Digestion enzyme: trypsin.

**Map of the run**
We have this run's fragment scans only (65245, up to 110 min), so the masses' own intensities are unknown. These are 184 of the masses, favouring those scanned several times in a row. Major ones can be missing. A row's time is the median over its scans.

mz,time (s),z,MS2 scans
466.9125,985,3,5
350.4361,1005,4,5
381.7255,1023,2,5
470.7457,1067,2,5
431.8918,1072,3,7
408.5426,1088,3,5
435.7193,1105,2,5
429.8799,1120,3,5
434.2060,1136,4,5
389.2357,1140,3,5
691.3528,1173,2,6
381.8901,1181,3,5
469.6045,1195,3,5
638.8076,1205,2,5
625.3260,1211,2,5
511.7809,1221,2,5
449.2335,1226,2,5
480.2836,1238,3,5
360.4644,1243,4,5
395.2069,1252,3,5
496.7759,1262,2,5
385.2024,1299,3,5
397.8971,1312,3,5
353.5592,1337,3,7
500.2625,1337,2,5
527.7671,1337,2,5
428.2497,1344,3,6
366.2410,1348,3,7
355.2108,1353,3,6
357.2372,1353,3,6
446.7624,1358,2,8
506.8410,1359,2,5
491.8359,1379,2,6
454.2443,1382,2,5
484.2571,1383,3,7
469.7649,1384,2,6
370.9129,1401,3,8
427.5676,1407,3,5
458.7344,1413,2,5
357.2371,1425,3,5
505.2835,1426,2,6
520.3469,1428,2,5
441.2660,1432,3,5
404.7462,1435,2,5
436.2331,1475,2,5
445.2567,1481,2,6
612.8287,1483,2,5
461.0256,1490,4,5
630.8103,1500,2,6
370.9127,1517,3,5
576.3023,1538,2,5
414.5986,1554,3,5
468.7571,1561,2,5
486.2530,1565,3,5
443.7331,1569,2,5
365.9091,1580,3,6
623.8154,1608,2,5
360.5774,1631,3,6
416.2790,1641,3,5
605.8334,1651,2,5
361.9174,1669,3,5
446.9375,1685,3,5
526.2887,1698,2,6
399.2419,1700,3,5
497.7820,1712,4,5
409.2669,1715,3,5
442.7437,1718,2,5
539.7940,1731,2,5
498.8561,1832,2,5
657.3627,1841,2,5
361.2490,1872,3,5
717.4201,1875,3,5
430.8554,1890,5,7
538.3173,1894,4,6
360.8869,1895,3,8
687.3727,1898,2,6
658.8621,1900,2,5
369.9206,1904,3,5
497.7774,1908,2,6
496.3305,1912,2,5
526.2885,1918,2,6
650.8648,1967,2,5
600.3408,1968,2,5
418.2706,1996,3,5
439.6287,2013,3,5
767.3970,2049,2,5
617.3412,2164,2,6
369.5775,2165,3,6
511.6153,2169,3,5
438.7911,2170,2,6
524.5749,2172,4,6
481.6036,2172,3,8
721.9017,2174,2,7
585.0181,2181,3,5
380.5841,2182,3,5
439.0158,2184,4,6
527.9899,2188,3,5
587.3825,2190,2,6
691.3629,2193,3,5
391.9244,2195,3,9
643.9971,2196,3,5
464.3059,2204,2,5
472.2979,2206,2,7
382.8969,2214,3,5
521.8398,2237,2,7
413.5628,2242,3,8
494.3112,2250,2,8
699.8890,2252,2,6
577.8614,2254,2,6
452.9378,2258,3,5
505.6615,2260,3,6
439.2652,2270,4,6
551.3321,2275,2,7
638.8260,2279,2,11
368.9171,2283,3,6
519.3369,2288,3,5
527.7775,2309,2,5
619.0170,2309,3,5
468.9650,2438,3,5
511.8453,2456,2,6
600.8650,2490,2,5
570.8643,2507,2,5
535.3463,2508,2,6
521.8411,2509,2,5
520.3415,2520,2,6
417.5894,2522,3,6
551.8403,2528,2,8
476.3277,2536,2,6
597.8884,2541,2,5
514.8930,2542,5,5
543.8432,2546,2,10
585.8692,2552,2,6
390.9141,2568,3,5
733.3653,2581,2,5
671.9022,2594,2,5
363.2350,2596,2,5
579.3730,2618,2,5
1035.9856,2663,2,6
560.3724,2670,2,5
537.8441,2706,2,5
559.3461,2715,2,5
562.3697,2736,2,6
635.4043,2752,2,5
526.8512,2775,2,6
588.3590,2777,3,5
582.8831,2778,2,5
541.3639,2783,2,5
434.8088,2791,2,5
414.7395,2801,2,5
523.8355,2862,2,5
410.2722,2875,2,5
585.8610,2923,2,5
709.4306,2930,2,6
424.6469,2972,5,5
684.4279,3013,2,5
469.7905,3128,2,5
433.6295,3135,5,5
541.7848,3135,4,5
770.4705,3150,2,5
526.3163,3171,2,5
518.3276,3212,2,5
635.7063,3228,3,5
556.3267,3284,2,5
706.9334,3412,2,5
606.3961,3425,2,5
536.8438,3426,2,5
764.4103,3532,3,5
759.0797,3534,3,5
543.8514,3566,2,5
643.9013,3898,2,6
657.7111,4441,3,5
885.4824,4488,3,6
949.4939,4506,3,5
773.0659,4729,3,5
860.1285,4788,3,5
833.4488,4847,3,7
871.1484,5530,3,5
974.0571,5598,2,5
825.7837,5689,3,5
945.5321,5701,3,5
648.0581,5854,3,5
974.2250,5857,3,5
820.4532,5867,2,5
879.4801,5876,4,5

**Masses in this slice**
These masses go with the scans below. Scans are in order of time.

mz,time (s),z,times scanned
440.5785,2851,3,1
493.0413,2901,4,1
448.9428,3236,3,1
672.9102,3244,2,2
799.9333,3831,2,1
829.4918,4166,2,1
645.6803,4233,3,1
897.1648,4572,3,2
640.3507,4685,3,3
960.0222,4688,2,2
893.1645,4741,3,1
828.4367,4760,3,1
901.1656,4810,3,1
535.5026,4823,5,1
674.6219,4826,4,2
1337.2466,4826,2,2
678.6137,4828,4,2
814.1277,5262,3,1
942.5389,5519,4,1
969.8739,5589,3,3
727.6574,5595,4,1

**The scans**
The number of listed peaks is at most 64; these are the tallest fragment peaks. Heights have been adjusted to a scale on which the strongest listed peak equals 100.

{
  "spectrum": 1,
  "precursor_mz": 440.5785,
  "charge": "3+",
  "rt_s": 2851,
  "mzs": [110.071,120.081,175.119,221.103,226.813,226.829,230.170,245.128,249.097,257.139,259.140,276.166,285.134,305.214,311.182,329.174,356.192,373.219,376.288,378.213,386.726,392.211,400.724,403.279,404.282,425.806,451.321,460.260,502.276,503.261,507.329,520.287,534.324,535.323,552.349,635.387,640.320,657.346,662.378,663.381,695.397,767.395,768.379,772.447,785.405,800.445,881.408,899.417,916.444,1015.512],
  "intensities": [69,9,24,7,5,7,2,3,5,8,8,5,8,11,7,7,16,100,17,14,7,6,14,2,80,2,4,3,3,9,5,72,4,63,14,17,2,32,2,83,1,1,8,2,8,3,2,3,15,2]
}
First choice: [TMTpro]-VMQHFPTR
Certainty: 99%
Assignments: y(1) (175.119), y(2) (276.166), y(3) (373.219), y(4) (520.287), y(5) (657.346), y(5)²⁺ (329.174), y(6) (785.405), y(7) (916.444), b(1) (404.282), b(2) (535.323), b(3) (663.381), b(4) (800.445), b(4)²⁺ (400.724), y(2)-NH3 (259.140), y(3)-NH3 (356.192), y(4)-H2O (502.276), y(4)-NH3 (503.261), y(5)-NH3 (640.320), y(6)-H2O (767.395), y(6)-NH3 (768.379), y(7)-NH3 (899.417), b(4)-NH3²⁺ (392.211), a(1) (376.288), a(2) (507.329), a(3) (635.387), a(4) (772.447), internal FP (245.128), internal HF-CO (257.139), internal HF (285.134), imm. H (110.071), imm. F (120.081), tag ion (305.214)

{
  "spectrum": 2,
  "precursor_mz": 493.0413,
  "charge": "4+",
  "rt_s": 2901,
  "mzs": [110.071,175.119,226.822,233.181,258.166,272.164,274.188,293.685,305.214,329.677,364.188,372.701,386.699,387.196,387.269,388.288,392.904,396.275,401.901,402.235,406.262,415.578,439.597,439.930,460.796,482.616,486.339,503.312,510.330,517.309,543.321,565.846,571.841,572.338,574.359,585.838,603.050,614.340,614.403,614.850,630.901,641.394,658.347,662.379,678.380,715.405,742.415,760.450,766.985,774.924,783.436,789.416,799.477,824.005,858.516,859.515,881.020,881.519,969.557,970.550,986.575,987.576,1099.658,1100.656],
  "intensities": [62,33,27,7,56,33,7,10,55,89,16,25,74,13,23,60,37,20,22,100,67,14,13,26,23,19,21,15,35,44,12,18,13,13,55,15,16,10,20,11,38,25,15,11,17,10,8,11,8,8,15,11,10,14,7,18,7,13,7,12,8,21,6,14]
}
First choice: [TMTpro]-VTFRPQHGQQVLVR
Certainty: 99%
Assignments: y(1) (175.119), y(2) (274.188), y(3) (387.269), y(4) (486.339), y(5) (614.403), y(7) (799.477), y(13)²⁺ (783.436), b(6)²⁺ (517.309), b(7)²⁺ (585.838), b(9)²⁺ (678.380), b(10)²⁺ (742.415), y(13)-NH3²⁺ (774.924), imm. H (110.071), tag ion (305.214)

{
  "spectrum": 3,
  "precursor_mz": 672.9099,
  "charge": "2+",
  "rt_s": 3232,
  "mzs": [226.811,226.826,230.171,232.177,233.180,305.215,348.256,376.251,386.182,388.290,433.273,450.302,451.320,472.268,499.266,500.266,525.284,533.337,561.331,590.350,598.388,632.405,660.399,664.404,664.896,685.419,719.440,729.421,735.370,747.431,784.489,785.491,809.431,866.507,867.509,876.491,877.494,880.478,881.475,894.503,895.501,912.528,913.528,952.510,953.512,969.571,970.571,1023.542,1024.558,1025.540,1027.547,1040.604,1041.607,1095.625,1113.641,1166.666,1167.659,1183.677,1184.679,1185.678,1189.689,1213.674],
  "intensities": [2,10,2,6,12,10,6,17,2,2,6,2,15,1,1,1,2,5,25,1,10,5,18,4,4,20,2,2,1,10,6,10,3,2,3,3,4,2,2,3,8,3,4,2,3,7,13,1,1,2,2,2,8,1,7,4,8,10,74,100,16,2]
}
First choice: [TMTpro]-AGQVSFK[TMTpro]
Certainty: 99%
Assignments: y(1) (451.320), y(2) (598.388), y(3) (685.419), y(4) (784.489), y(6) (969.571), b(1) (376.251), b(2) (433.273), b(3) (561.331), b(4) (660.399), b(5) (747.431), b(6) (894.503), b(5)-H2O (729.421), b(6)-H2O (876.491), a(1) (348.256), a(3) (533.337), a(4) (632.405), a(5) (719.440), a(6) (866.507), tag ion (305.215)

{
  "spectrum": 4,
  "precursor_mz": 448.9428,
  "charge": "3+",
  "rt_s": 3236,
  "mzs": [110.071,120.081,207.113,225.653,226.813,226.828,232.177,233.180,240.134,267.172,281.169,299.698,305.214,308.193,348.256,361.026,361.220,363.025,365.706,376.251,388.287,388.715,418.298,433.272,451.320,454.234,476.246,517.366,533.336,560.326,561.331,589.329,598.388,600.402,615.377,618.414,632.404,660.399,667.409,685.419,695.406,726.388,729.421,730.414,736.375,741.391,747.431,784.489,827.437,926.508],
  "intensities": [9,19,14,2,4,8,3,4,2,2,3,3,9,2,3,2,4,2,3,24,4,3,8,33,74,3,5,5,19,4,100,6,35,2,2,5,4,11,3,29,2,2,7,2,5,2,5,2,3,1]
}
The same neutral mass as scan 3, at another charge and at about the same time. Recurring here: that scan's b(2), b(3), b(4), b(5), y(1), y(2), y(3) and y(4).
First choice: [TMTpro]-AGQVSFK[TMTpro]
Certainty: 99%
Assignments: y(1) (451.320), y(2) (598.388), y(2)²⁺ (299.698), y(3) (685.419), y(4) (784.489), b(1) (376.251), b(2) (433.272), b(3) (561.331), b(4) (660.399), b(5) (747.431), y(3)-H2O (667.409), b(5)-H2O (729.421), a(1) (348.256), a(3) (533.336), a(4) (632.404), imm. F (120.081), tag ion (305.214)
Apparently also in the isolation window: [TMTpro]-LVTHLDVSR (3+, m/z 448.60): y(3) (361.220), y(4) (476.246), b(2) (517.366), y(5) (589.329), b(3) (618.414), y(6) (726.388), y(7) (827.437), y(8) (926.508)

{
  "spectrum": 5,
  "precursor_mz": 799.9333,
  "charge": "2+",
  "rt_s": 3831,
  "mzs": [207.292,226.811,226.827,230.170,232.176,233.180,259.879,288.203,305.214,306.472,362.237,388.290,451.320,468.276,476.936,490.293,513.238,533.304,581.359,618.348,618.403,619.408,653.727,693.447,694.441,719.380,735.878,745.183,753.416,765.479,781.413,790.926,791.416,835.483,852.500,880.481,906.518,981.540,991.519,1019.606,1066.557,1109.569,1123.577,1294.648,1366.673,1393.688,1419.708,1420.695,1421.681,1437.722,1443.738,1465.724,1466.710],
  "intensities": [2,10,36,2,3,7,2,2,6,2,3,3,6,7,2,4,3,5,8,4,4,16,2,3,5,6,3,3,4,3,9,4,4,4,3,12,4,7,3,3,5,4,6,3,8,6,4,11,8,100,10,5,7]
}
First choice: [TMTpro]-GQQYVWGITSR
Certainty: 99%
Assignments: y(5) (533.304), y(6) (719.380), y(9) (1109.569), b(1) (362.237), b(2) (490.293), b(3) (618.348), b(4) (781.413), b(5) (880.481), b(6) (1066.557), b(7) (1123.577), a(4) (753.416), parent-H2O²⁺ (790.926), parent-NH3²⁺ (791.416), tag ion (305.214)

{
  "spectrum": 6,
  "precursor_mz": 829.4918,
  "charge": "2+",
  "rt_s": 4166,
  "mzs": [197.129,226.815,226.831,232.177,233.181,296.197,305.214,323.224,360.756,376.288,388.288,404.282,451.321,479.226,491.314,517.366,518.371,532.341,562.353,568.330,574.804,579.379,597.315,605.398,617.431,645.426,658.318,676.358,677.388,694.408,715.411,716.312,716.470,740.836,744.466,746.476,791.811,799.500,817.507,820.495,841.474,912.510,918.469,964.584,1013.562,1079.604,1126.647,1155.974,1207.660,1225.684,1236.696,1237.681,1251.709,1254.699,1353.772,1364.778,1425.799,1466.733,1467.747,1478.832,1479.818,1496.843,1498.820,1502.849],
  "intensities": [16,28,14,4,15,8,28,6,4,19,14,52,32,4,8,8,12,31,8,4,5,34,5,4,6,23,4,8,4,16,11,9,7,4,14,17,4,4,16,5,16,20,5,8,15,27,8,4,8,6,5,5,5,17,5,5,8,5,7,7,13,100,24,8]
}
First choice: [TMTpro]-VQLTAFDQK[TMTpro]
Certainty: 99%
Assignments: y(1) (451.321), y(2) (579.379), y(3) (694.408), y(4) (841.474), y(5) (912.510), y(6) (1013.562), y(7) (1126.647), y(8) (1254.699), b(1) (404.282), b(2) (532.341), b(3) (645.426), b(4) (746.476), b(5) (817.507), b(6) (964.584), b(7) (1079.604), b(8) (1207.660), y(2)-NH3 (562.353), y(3)-NH3 (677.388), y(8)-H2O (1236.696), y(8)-NH3 (1237.681), b(5)-H2O (799.500), a(1) (376.288), a(3) (617.431), parent-H2O²⁺ (820.495), tag ion (305.214)

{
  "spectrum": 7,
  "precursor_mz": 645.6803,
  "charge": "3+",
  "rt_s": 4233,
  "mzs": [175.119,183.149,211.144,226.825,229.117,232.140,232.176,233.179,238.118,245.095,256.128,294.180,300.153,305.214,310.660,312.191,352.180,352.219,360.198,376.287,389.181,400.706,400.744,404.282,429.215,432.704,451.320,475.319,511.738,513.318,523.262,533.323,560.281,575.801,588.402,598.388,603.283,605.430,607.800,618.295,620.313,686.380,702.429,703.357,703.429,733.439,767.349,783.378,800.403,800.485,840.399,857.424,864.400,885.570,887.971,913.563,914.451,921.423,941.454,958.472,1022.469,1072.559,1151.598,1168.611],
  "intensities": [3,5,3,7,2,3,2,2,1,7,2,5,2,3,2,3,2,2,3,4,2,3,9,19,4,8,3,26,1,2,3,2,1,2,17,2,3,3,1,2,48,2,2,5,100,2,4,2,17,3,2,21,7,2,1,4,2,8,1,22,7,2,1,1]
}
First choice: [TMTpro]-VALDPLTGPM[Oxidation]PYQGR
Certainty: 99%
Assignments: y(1) (175.119), y(2) (232.140), y(3) (360.198), y(4) (523.262), y(5) (620.313), y(5)²⁺ (310.660), y(6) (767.349), y(7) (864.400), y(7)²⁺ (432.704), y(8) (921.423), y(9) (1022.469), y(9)²⁺ (511.738), b(1) (404.282), b(2) (475.319), b(3) (588.402), b(4) (703.429), b(5) (800.485), b(6) (913.563), y(5)-NH3 (603.283), y(7)-CH4SO (800.403), y(7)-CH4SO²⁺ (400.706), y(8)-CH4SO (857.424), y(9)-CH4SO (958.472), y(11)-CH4SO (1168.611), y(11)-H2O²⁺ (607.800), a(1) (376.287), a(6) (885.570), internal PL-CO (183.149), internal PL (211.144), internal LD (229.117), internal TGP-H2O (238.118), internal PM[Oxidation] (245.095), internal TGP (256.128), internal PLT-H2O (294.180), internal ALD (300.153), internal PLT (312.191), internal PYQ (389.181), tag ion (305.214)

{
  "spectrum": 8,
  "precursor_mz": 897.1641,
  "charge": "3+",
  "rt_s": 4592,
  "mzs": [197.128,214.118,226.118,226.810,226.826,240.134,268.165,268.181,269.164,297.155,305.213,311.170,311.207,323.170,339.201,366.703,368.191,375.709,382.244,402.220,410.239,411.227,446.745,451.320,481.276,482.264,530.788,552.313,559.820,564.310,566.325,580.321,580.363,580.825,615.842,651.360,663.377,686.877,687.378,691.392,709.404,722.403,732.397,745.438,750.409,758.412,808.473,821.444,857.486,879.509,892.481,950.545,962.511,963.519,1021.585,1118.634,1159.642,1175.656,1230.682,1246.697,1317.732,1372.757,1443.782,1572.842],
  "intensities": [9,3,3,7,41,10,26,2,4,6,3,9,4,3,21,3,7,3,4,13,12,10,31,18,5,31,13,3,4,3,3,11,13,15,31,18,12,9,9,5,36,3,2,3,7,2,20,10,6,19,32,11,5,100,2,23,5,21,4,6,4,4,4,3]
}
First choice: [TMTpro]-W[Oxidation]GVSAAAPVAAAAAGPAAAVEEK[TMTpro]
Certainty: 75%
Assignments: y(1) (451.320), y(2) (580.363), y(3) (709.404), y(4) (808.473), y(5) (879.509), y(6) (950.545), y(7) (1021.585), y(8) (1118.634), y(8)²⁺ (559.820), y(9) (1175.656), y(10) (1246.697), y(11) (1317.732), b(2) (564.310), b(3) (663.377), b(4) (750.409), b(5) (821.444), b(6) (892.481), b(7) (963.519), b(9) (1159.642), b(10) (1230.682), b(12) (1372.757), b(13) (1443.782), y(3)-H2O (691.392), b(4)-H2O (732.397), internal PV (197.128), internal AAA (214.118), internal AGP (226.118), internal AAP (240.134), internal APV (268.165), internal AAGP (297.155), internal AAAP (311.170), internal AAPV (339.201), internal PVAAA (410.239), internal PVAAAA (481.276), tag ion (305.213)

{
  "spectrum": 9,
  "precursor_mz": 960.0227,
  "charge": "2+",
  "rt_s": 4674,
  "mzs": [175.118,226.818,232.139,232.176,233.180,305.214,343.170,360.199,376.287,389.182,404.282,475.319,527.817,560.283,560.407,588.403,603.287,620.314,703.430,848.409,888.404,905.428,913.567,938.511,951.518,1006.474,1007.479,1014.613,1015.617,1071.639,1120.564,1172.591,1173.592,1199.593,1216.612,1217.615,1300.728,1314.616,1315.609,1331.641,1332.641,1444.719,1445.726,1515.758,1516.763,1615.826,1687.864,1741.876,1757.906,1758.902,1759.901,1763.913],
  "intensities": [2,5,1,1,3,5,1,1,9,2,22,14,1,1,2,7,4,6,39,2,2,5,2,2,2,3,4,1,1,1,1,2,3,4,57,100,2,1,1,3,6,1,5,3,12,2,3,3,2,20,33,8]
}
Against scan 7, this peptide measures about 15.99 Da lighter. The peaks in common include that scan's b(2), b(3), b(4), b(6), y(1), y(2), y(3) and y(5). Moved by the same mass: that scan's y(7) to 848.409, y(8) to 905.428, y(9) to 1006.474.
First choice: [TMTpro]-VALDPLTGPMPYQGR
Certainty: 99%
Assignments: y(1) (175.118), y(2) (232.139), y(3) (360.199), y(5) (620.314), y(7) (848.409), y(8) (905.428), y(9) (1006.474), y(10)²⁺ (560.283), y(11) (1216.612), y(12) (1331.641), y(13) (1444.719), y(14) (1515.758), b(1) (404.282), b(2) (475.319), b(3) (588.403), b(4) (703.430), b(6) (913.567), b(7) (1014.613), b(8) (1071.639), y(3)-NH3 (343.170), y(5)-NH3 (603.287), y(8)-NH3 (888.404), y(11)-NH3 (1199.593), y(12)-NH3 (1314.616), a(1) (376.287), a(3) (560.407), internal PYQ (389.182), tag ion (305.214), y(9) 13C (1007.479), b(7) 13C (1015.617), y(12)-NH3 13C (1315.609)

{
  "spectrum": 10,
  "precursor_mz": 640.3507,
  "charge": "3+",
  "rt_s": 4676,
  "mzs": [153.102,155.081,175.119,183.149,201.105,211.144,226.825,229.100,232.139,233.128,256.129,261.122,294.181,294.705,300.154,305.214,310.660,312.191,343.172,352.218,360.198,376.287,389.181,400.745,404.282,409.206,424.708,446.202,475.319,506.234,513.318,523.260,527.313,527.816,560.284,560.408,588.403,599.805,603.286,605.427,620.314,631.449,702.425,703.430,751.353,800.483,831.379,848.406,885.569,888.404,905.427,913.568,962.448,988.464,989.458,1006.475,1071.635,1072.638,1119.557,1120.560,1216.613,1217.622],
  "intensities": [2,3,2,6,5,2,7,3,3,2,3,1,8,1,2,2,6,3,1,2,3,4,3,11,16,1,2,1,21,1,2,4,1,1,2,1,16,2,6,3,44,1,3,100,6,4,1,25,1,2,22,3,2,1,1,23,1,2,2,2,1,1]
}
Same neutral mass as scan 9, at another charge and at about the same time. Recurring here: that scan's y(2), y(3), y(5), y(7), y(8), y(9), y(10)²⁺ and y(11).
First choice: [TMTpro]-VALDPLTGPMPYQGR
Certainty: 99%
Assignments: y(1) (175.119), y(2) (232.139), y(3) (360.198), y(4) (523.260), y(5) (620.314), y(5)²⁺ (310.660), y(6) (751.353), y(7) (848.406), y(7)²⁺ (424.708), y(8) (905.427), y(9) (1006.475), y(10) (1119.557), y(10)²⁺ (560.284), y(11) (1216.613), b(1) (404.282), b(2) (475.319), b(3) (588.403), b(4) (703.430), b(5) (800.483), b(6) (913.568), b(8) (1071.635), y(3)-NH3 (343.172), y(4)-NH3 (506.234), y(5)-NH3 (603.286), y(7)-NH3 (831.379), y(8)-NH3 (888.404), y(9)-H2O (988.464), y(9)-NH3 (989.458), y(11)-H2O²⁺ (599.805), a(1) (376.287), a(3) (560.408), a(6) (885.569), internal GP (155.081), internal PL-CO (183.149), internal PM-CO (201.105), internal PL (211.144), internal PM (229.100), internal PY-CO (233.128), internal TGP (256.129), internal PY (261.122), internal PLT-H2O (294.181), internal ALD (300.154), internal PLT (312.191), internal PYQ (389.181), internal PYQG (446.202), tag ion (305.214), b(8) 13C (1072.638), y(10) 13C (1120.560), y(11) 13C (1217.622)

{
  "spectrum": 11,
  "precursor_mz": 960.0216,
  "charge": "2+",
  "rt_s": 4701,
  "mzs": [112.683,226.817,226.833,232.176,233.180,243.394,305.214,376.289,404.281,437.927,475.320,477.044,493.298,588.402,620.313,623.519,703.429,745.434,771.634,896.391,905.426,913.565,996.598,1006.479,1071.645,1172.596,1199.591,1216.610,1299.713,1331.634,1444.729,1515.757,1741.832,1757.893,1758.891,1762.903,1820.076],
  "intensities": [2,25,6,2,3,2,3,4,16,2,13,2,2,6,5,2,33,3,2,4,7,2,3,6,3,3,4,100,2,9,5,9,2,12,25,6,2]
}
Same neutral mass as scan 10, at another charge and at about the same time. Recurring here: that scan's b(2), b(3), b(4), b(6), y(5), y(8), y(9) and y(11).
First choice: [TMTpro]-VALDPLTGPMPYQGR
Certainty: 99%
Assignments: y(5) (620.313), y(8) (905.426), y(9) (1006.479), y(11) (1216.610), y(12) (1331.634), y(13) (1444.729), y(14) (1515.757), b(1) (404.281), b(2) (475.320), b(3) (588.402), b(4) (703.429), b(6) (913.565), y(11)-NH3 (1199.591), b(7)-H2O (996.598), a(1) (376.289), tag ion (305.214)

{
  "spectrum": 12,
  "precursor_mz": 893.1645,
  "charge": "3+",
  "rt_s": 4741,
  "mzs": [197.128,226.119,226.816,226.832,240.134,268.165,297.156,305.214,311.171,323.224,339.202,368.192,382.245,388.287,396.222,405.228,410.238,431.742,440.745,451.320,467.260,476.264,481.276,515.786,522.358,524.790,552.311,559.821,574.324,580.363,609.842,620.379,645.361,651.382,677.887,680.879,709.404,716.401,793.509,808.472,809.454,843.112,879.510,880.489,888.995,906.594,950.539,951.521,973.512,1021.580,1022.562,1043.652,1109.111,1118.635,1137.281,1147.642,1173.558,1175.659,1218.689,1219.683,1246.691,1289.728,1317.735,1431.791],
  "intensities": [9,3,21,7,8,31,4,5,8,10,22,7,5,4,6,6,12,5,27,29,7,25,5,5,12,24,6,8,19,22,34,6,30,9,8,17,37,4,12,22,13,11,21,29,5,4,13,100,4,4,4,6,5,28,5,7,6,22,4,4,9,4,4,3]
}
First choice: [TMTpro]-W[Trp->Kynurenin]GVSAAAPVAAAAAGPAAAVEEK[TMTpro]
Certainty: 90%
Assignments: y(1) (451.320), y(2) (580.363), y(3) (709.404), y(4) (808.472), y(5) (879.510), y(6) (950.539), y(7) (1021.580), y(8) (1118.635), y(8)²⁺ (559.821), y(9) (1175.659), y(10) (1246.691), y(11) (1317.735), b(2) (552.311), b(3) (651.382), b(5) (809.454), b(6) (880.489), b(7) (951.521), b(9) (1147.642), b(10) (1218.689), b(11) (1289.728), b(13) (1431.791), y(4)-NH3²⁺ (396.222), y(5)-NH3²⁺ (431.742), y(6)-NH3²⁺ (467.260), internal PV (197.128), internal AGP (226.119), internal AAP (240.134), internal APV (268.165), internal AAGP (297.156), internal AAAP (311.171), internal AAPV (339.202), internal PVAAA (410.238), internal PVAAAA (481.276), tag ion (305.214), b(10) 13C (1219.683)

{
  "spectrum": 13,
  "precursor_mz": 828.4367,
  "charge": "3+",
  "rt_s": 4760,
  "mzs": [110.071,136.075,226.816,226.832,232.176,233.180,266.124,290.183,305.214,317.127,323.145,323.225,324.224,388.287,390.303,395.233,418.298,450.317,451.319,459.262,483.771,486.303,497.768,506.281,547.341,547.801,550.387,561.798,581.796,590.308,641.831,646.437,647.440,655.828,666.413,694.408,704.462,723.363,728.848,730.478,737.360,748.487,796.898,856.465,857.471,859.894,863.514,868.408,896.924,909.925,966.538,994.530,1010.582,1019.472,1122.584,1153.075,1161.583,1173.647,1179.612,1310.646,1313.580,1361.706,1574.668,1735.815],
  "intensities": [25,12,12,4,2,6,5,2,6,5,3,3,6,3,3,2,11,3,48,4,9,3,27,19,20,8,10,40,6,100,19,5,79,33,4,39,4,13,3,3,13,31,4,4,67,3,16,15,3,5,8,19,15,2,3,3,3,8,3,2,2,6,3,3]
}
First choice: [TMTpro]-LEFYHQGMYFDTPVK[TMTpro]
Certainty: 99%
Assignments: y(1) (451.319), y(2) (550.387), y(3) (647.440), y(3)²⁺ (324.224), y(4) (748.487), y(5) (863.514), y(6) (1010.582), y(7) (1173.647), y(9) (1361.706), b(1) (418.298), b(2) (547.341), b(3) (694.408), b(4) (857.471), b(5) (994.530), b(5)²⁺ (497.768), b(6) (1122.584), b(6)²⁺ (561.798), b(7) (1179.612), b(7)²⁺ (590.308), b(8) (1310.646), b(8)²⁺ (655.828), b(9)²⁺ (737.360), b(11) (1735.815), b(11)²⁺ (868.408), y(4)-H2O (730.478), b(7)-NH3²⁺ (581.796), b(9)-NH3²⁺ (728.848), b(11)-NH3²⁺ (859.894), b(12)-H2O²⁺ (909.925), a(1) (390.303), a(3) (666.413), a(5) (966.538), internal HQ (266.124), internal QGM (317.127), internal HQG (323.145), imm. H (110.071), imm. Y (136.075), tag ion (305.214)

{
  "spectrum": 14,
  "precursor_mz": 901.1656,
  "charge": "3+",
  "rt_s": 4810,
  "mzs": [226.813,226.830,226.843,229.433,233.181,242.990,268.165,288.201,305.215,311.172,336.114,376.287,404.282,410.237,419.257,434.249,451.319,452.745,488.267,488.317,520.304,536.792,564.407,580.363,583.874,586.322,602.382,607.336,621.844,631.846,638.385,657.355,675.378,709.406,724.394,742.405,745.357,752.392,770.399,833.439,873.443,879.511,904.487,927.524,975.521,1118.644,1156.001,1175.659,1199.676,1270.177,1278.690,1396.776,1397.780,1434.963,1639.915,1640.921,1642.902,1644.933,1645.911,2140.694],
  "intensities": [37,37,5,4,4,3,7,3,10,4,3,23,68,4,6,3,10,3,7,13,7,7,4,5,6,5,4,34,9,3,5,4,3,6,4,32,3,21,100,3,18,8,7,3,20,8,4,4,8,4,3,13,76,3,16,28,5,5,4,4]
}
First choice: no reliable match

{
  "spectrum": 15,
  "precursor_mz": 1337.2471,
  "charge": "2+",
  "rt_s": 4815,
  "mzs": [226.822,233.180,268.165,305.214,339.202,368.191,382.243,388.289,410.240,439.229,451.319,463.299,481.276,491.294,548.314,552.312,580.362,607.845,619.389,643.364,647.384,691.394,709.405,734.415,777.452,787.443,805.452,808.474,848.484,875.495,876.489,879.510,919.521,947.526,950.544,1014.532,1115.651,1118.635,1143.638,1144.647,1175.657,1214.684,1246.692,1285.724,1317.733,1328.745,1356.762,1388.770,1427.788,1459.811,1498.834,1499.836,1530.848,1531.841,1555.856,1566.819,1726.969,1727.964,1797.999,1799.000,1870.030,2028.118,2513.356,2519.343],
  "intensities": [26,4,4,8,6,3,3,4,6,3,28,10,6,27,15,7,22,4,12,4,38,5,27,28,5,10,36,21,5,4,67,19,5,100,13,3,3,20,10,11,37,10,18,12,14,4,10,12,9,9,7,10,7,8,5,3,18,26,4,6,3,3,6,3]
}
Relative to scan 12, this peptide measures about 3.99 Da lighter. The peaks in common include that scan's y(3), y(4), y(5), y(6), y(8), y(9), y(10) and y(11). Shifted by that mass: that scan's b(2) to 548.314, b(3) to 647.384, b(5) to 805.452, b(6) to 876.489, b(7) to 947.526.
First choice: [TMTpro]-WGVSAAAPVAAAAAGPAAAVEEK[TMTpro]
Certainty: 99%
Assignments: y(1) (451.319), y(2) (580.362), y(3) (709.405), y(4) (808.474), y(5) (879.510), y(6) (950.544), y(8) (1118.635), y(9) (1175.657), y(10) (1246.692), y(11) (1317.733), y(12) (1388.770), y(13) (1459.811), y(14) (1530.848), y(16) (1726.969), y(17) (1797.999), b(1) (491.294), b(2) (548.314), b(3) (647.384), b(4) (734.415), b(5) (805.452), b(6) (876.489), b(7) (947.526), b(9) (1143.638), b(10) (1214.684), b(11) (1285.724), b(12) (1356.762), b(13) (1427.788), b(14) (1498.834), b(15) (1555.856), y(3)-H2O (691.394), b(5)-H2O (787.443), a(1) (463.299), a(3) (619.389), a(9) (1115.651), internal APV (268.165), internal AAPV (339.202), internal PVAAA (410.240), internal PVAAAA (481.276), tag ion (305.214), b(9) 13C (1144.647), b(14) 13C (1499.836), y(14) 13C (1531.841), y(16) 13C (1727.964), y(17) 13C (1799.000)

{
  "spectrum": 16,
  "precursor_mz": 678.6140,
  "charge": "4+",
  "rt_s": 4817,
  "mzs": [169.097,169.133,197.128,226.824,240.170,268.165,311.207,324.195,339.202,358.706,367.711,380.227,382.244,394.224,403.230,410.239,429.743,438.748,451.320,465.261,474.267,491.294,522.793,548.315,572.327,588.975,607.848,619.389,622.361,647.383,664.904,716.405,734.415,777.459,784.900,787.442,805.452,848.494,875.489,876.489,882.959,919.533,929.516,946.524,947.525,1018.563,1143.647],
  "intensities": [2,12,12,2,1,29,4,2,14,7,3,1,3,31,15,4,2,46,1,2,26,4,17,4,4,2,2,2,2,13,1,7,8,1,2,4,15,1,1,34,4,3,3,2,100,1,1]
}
First choice: [TMTpro]-WGVSAAAPVAAAAAGPAAAVEEK[TMTpro] plus a calcium ion in place of two protons (+37.947 Da), site not determined
Certainty: 40%
Assignments: y(1) (451.320), y(14)²⁺ (784.900), y(16)²⁺ (882.959), b(1) (491.294), b(2) (548.315), b(3) (647.383), b(4) (734.415), b(5) (805.452), b(6) (876.489), b(7) (947.525), b(9) (1143.647), b(4)-H2O (716.405), b(5)-H2O (787.442), b(7)-H2O (929.516), a(3) (619.389), a(5) (777.459), a(6) (848.494), a(7) (919.533), internal AP (169.097), internal PV-CO (169.133), internal PV (197.128), internal APV (268.165), internal AAPV (339.202), internal PVAAA (410.239)

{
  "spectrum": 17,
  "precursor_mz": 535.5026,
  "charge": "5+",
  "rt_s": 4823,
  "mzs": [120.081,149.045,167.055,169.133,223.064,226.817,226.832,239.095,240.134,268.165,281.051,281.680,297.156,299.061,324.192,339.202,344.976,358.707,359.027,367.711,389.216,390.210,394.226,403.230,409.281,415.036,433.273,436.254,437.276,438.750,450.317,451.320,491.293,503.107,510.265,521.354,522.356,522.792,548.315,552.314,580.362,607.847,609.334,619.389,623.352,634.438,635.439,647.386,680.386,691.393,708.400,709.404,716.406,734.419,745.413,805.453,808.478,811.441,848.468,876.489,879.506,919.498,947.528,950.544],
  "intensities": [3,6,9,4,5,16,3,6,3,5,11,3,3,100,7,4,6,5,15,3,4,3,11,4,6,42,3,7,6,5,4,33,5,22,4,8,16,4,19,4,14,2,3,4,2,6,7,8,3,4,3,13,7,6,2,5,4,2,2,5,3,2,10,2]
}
The same neutral mass as scan 15, at another charge and at about the same time. The peaks in common include scan 15's b(6), b(7), y(1), y(2), y(3), y(4), y(5) and y(6).
First choice: [TMTpro]-WGVSAAAPVAAAAAGPAAAVEEK[TMTpro]
Certainty: 99%
Assignments: y(1) (451.320), y(2) (580.362), y(3) (709.404), y(4) (808.478), y(5) (879.506), y(6) (950.544), b(1) (491.293), b(2) (548.315), b(3) (647.386), b(4) (734.419), b(5) (805.453), b(6) (876.489), b(7) (947.528), y(2)-H2O²⁺ (281.680), y(3)-H2O (691.393), b(4)-H2O (716.406), a(3) (619.389), internal AAP (240.134), internal APV (268.165), internal AAGP (297.156), internal AAPV (339.202)

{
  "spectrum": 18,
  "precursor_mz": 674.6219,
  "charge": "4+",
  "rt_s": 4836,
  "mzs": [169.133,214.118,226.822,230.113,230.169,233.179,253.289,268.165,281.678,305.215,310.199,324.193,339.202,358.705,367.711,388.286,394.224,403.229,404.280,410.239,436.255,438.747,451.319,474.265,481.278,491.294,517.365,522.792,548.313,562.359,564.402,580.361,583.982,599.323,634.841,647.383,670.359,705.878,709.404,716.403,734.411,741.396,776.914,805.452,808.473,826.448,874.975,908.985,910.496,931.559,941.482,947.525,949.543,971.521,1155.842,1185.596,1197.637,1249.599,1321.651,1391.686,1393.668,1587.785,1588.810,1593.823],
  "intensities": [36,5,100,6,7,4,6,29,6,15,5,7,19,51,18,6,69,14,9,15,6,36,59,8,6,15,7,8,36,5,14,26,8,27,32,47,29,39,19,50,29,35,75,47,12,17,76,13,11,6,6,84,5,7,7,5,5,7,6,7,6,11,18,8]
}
First choice: no peptide assigned

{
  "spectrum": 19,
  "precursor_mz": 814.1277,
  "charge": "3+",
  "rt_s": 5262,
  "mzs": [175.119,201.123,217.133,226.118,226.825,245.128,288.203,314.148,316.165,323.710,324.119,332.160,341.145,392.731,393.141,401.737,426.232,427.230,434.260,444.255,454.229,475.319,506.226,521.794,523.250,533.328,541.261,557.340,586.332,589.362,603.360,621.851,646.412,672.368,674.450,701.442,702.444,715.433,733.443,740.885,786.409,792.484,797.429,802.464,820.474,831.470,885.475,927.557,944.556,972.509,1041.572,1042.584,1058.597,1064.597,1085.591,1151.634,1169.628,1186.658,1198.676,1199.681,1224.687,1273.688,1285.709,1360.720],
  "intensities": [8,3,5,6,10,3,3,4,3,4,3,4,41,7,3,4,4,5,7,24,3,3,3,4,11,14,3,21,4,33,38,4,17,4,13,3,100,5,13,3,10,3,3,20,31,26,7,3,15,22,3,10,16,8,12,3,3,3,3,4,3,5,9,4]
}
First choice: [TMTpro]-GLNIPQDISLISVNDIPTAR
Certainty: 99%
Assignments: y(1) (175.119), y(4) (444.255), y(5) (557.340), y(6) (672.368), y(7) (786.409), y(8) (885.475), y(9) (972.509), y(10) (1085.591), y(11) (1198.676), y(12) (1285.709), b(2) (475.319), b(3) (589.362), b(4) (702.444), b(6) (927.557), b(7) (1042.584), y(4)-NH3 (427.230), b(9)-H2O (1224.687), a(4) (674.450), internal IS (201.123), internal PQ (226.118), internal PQD (341.145), internal IPQD (454.229), internal PQDIS (541.261), y(11) 13C (1199.681)

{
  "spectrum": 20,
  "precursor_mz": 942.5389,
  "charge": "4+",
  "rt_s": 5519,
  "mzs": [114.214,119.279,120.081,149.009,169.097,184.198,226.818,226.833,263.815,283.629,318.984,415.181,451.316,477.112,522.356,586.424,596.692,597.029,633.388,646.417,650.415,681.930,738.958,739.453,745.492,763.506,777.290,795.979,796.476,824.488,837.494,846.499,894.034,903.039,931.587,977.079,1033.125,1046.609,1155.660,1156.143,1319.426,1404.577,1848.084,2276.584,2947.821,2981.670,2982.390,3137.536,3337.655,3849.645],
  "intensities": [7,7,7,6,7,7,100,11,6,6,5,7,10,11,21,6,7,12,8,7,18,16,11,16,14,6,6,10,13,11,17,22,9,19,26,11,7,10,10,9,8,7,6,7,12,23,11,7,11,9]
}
First choice: [TMTpro]-K[TMTpro]IGLAEAANGGTLFLDEIGELDPAIQAK[TMTpro]
Certainty: 90%
Assignments: y(1) (451.316), y(2) (522.356), y(3) (650.415), y(4) (763.506), y(6) (931.587), y(7) (1046.609), b(7)²⁺ (646.417), b(8)²⁺ (681.930), b(9)²⁺ (738.958), b(11)²⁺ (795.979), b(12)²⁺ (846.499), b(13)²⁺ (903.039), b(15)²⁺ (1033.125), y(3)-NH3 (633.388), y(4)-H2O (745.492), b(12)-H2O²⁺ (837.494), b(13)-H2O²⁺ (894.034), internal DEIG (415.181), imm. F (120.081), b(11)²⁺ 13C (796.476)

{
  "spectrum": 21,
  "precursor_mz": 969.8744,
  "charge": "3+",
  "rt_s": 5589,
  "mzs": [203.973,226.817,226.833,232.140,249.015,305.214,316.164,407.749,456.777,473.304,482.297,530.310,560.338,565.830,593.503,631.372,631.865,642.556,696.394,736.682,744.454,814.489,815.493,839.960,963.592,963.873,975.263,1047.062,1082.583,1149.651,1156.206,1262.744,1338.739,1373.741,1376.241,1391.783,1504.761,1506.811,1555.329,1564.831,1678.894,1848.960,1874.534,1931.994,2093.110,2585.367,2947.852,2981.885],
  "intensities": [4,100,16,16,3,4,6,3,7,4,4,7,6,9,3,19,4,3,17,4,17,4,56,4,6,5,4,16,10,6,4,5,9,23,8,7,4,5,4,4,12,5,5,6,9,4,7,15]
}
First choice: [TMTpro]-PASALAPFAVTADELGEALK[TMTpro]DGR
Certainty: 99%
Assignments: y(2) (232.140), y(6) (963.592), y(6)²⁺ (482.297), y(8) (1149.651), y(9) (1262.744), y(9)²⁺ (631.865), y(10) (1391.783), y(10)²⁺ (696.394), y(11) (1506.811), y(13) (1678.894), y(13)²⁺ (839.960), y(17) (2093.110), y(17)²⁺ (1047.062), y(18)²⁺ (1082.583), b(2) (473.304), b(3) (560.338), b(4) (631.372), b(5) (744.454), b(6) (815.493), b(21)²⁺ (1338.739), parent-H2O³⁺ (963.873), internal APF (316.164), tag ion (305.214)

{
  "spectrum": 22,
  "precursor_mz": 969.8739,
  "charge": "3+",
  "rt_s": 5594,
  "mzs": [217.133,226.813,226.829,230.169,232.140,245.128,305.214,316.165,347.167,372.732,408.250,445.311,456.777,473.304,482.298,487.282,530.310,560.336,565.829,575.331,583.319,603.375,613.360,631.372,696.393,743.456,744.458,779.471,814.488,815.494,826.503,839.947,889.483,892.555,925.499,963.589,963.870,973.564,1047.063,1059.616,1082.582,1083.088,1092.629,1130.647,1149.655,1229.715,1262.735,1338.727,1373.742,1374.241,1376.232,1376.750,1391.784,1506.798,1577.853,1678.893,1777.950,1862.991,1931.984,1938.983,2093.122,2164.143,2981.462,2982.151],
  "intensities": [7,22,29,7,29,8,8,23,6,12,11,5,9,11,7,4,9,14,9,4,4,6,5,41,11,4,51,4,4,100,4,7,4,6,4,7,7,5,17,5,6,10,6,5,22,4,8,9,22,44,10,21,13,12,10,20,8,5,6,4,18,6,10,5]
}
Same precursor as scan 21 and at about the same time. The peaks in common include scan 21's y(10), y(10)²⁺, y(11), y(13), y(13)²⁺, y(17), y(17)²⁺ and y(18)²⁺.
First choice: [TMTpro]-PASALAPFAVTADELGEALK[TMTpro]DGR
Certainty: 99%
Assignments: y(2) (232.140), y(3) (347.167), y(4) (779.471), y(5) (892.555), y(6) (963.589), y(6)²⁺ (482.298), y(7) (1092.629), y(8) (1149.655), y(8)²⁺ (575.331), y(9) (1262.735), y(10) (1391.784), y(10)²⁺ (696.393), y(11) (1506.798), y(12) (1577.853), y(13) (1678.893), y(13)²⁺ (839.947), y(14) (1777.950), y(14)²⁺ (889.483), y(17) (2093.122), y(17)²⁺ (1047.063), y(18) (2164.143), y(18)²⁺ (1082.582), b(2) (473.304), b(3) (560.336), b(4) (631.372), b(5) (744.458), b(6) (815.494), b(8) (1059.616), b(9) (1130.647), b(10) (1229.715), b(21)²⁺ (1338.727), b(4)-H2O (613.360), a(2) (445.311), a(4) (603.375), parent-H2O³⁺ (963.870), internal PF-CO (217.133), internal PF (245.128), internal APF (316.165), tag ion (305.214), y(18)²⁺ 13C (1083.088)

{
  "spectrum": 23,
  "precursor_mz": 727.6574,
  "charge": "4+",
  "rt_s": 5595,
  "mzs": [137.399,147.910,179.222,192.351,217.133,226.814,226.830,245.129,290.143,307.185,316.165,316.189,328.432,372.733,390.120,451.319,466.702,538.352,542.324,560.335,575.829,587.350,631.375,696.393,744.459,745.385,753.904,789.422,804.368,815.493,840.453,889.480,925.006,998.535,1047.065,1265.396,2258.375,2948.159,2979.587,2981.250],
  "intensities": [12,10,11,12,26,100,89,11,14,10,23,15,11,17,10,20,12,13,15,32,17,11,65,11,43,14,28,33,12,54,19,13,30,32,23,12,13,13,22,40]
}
Same neutral mass as scan 22, at another charge and at about the same time. Recurring here: that scan's b(3), b(4), b(5), b(6), y(10)²⁺, y(14)²⁺ and y(17)²⁺.
First choice: [TMTpro]-PASALAPFAVTADELGEALK[TMTpro]DGR
Certainty: 90%
Assignments: y(10)²⁺ (696.393), y(11)²⁺ (753.904), y(12)²⁺ (789.422), y(14)²⁺ (889.480), y(15)²⁺ (925.006), y(16)²⁺ (998.535), y(17)²⁺ (1047.065), b(3) (560.335), b(4) (631.375), b(5) (744.459), b(6) (815.493), y(11)-NH3²⁺ (745.385), b(3)-H2O (542.324), internal PF-CO (217.133), internal PF (245.129), internal APF (316.165)

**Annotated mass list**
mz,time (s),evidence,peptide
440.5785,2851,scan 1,[TMTpro]-VMQHFPTR
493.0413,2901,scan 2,[TMTpro]-VTFRPQHGQQVLVR
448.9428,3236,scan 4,[TMTpro]-AGQVSFK[TMTpro]
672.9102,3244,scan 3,[TMTpro]-AGQVSFK[TMTpro]
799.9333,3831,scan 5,[TMTpro]-GQQYVWGITSR
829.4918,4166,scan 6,[TMTpro]-VQLTAFDQK[TMTpro]
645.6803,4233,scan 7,[TMTpro]-VALDPLTGPM[Oxidation]PYQGR
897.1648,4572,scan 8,[TMTpro]-W[Oxidation]GVSAAAPVAAAAAGPAAAVEEK[TMTpro] (uncertain)
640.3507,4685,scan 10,[TMTpro]-VALDPLTGPMPYQGR
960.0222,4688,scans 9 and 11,[TMTpro]-VALDPLTGPMPYQGR
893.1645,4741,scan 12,[TMTpro]-W[Trp->Kynurenin]GVSAAAPVAAAAAGPAAAVEEK[TMTpro]
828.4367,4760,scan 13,[TMTpro]-LEFYHQGMYFDTPVK[TMTpro]
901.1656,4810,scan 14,no label
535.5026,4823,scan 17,[TMTpro]-WGVSAAAPVAAAAAGPAAAVEEK[TMTpro]
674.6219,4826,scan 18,no label
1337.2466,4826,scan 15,[TMTpro]-WGVSAAAPVAAAAAGPAAAVEEK[TMTpro]
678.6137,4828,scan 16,[TMTpro]-WGVSAAAPVAAAAAGPAAAVEEK[TMTpro] + a calcium ion in place of two protons (+37.947 Da) (site open) (only a guess)
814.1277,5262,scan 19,[TMTpro]-GLNIPQDISLISVNDIPTAR
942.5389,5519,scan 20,[TMTpro]-K[TMTpro]IGLAEAANGGTLFLDEIGELDPAIQAK[TMTpro]
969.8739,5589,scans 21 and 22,[TMTpro]-PASALAPFAVTADELGEALK[TMTpro]DGR
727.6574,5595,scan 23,[TMTpro]-PASALAPFAVTADELGEALK[TMTpro]DGR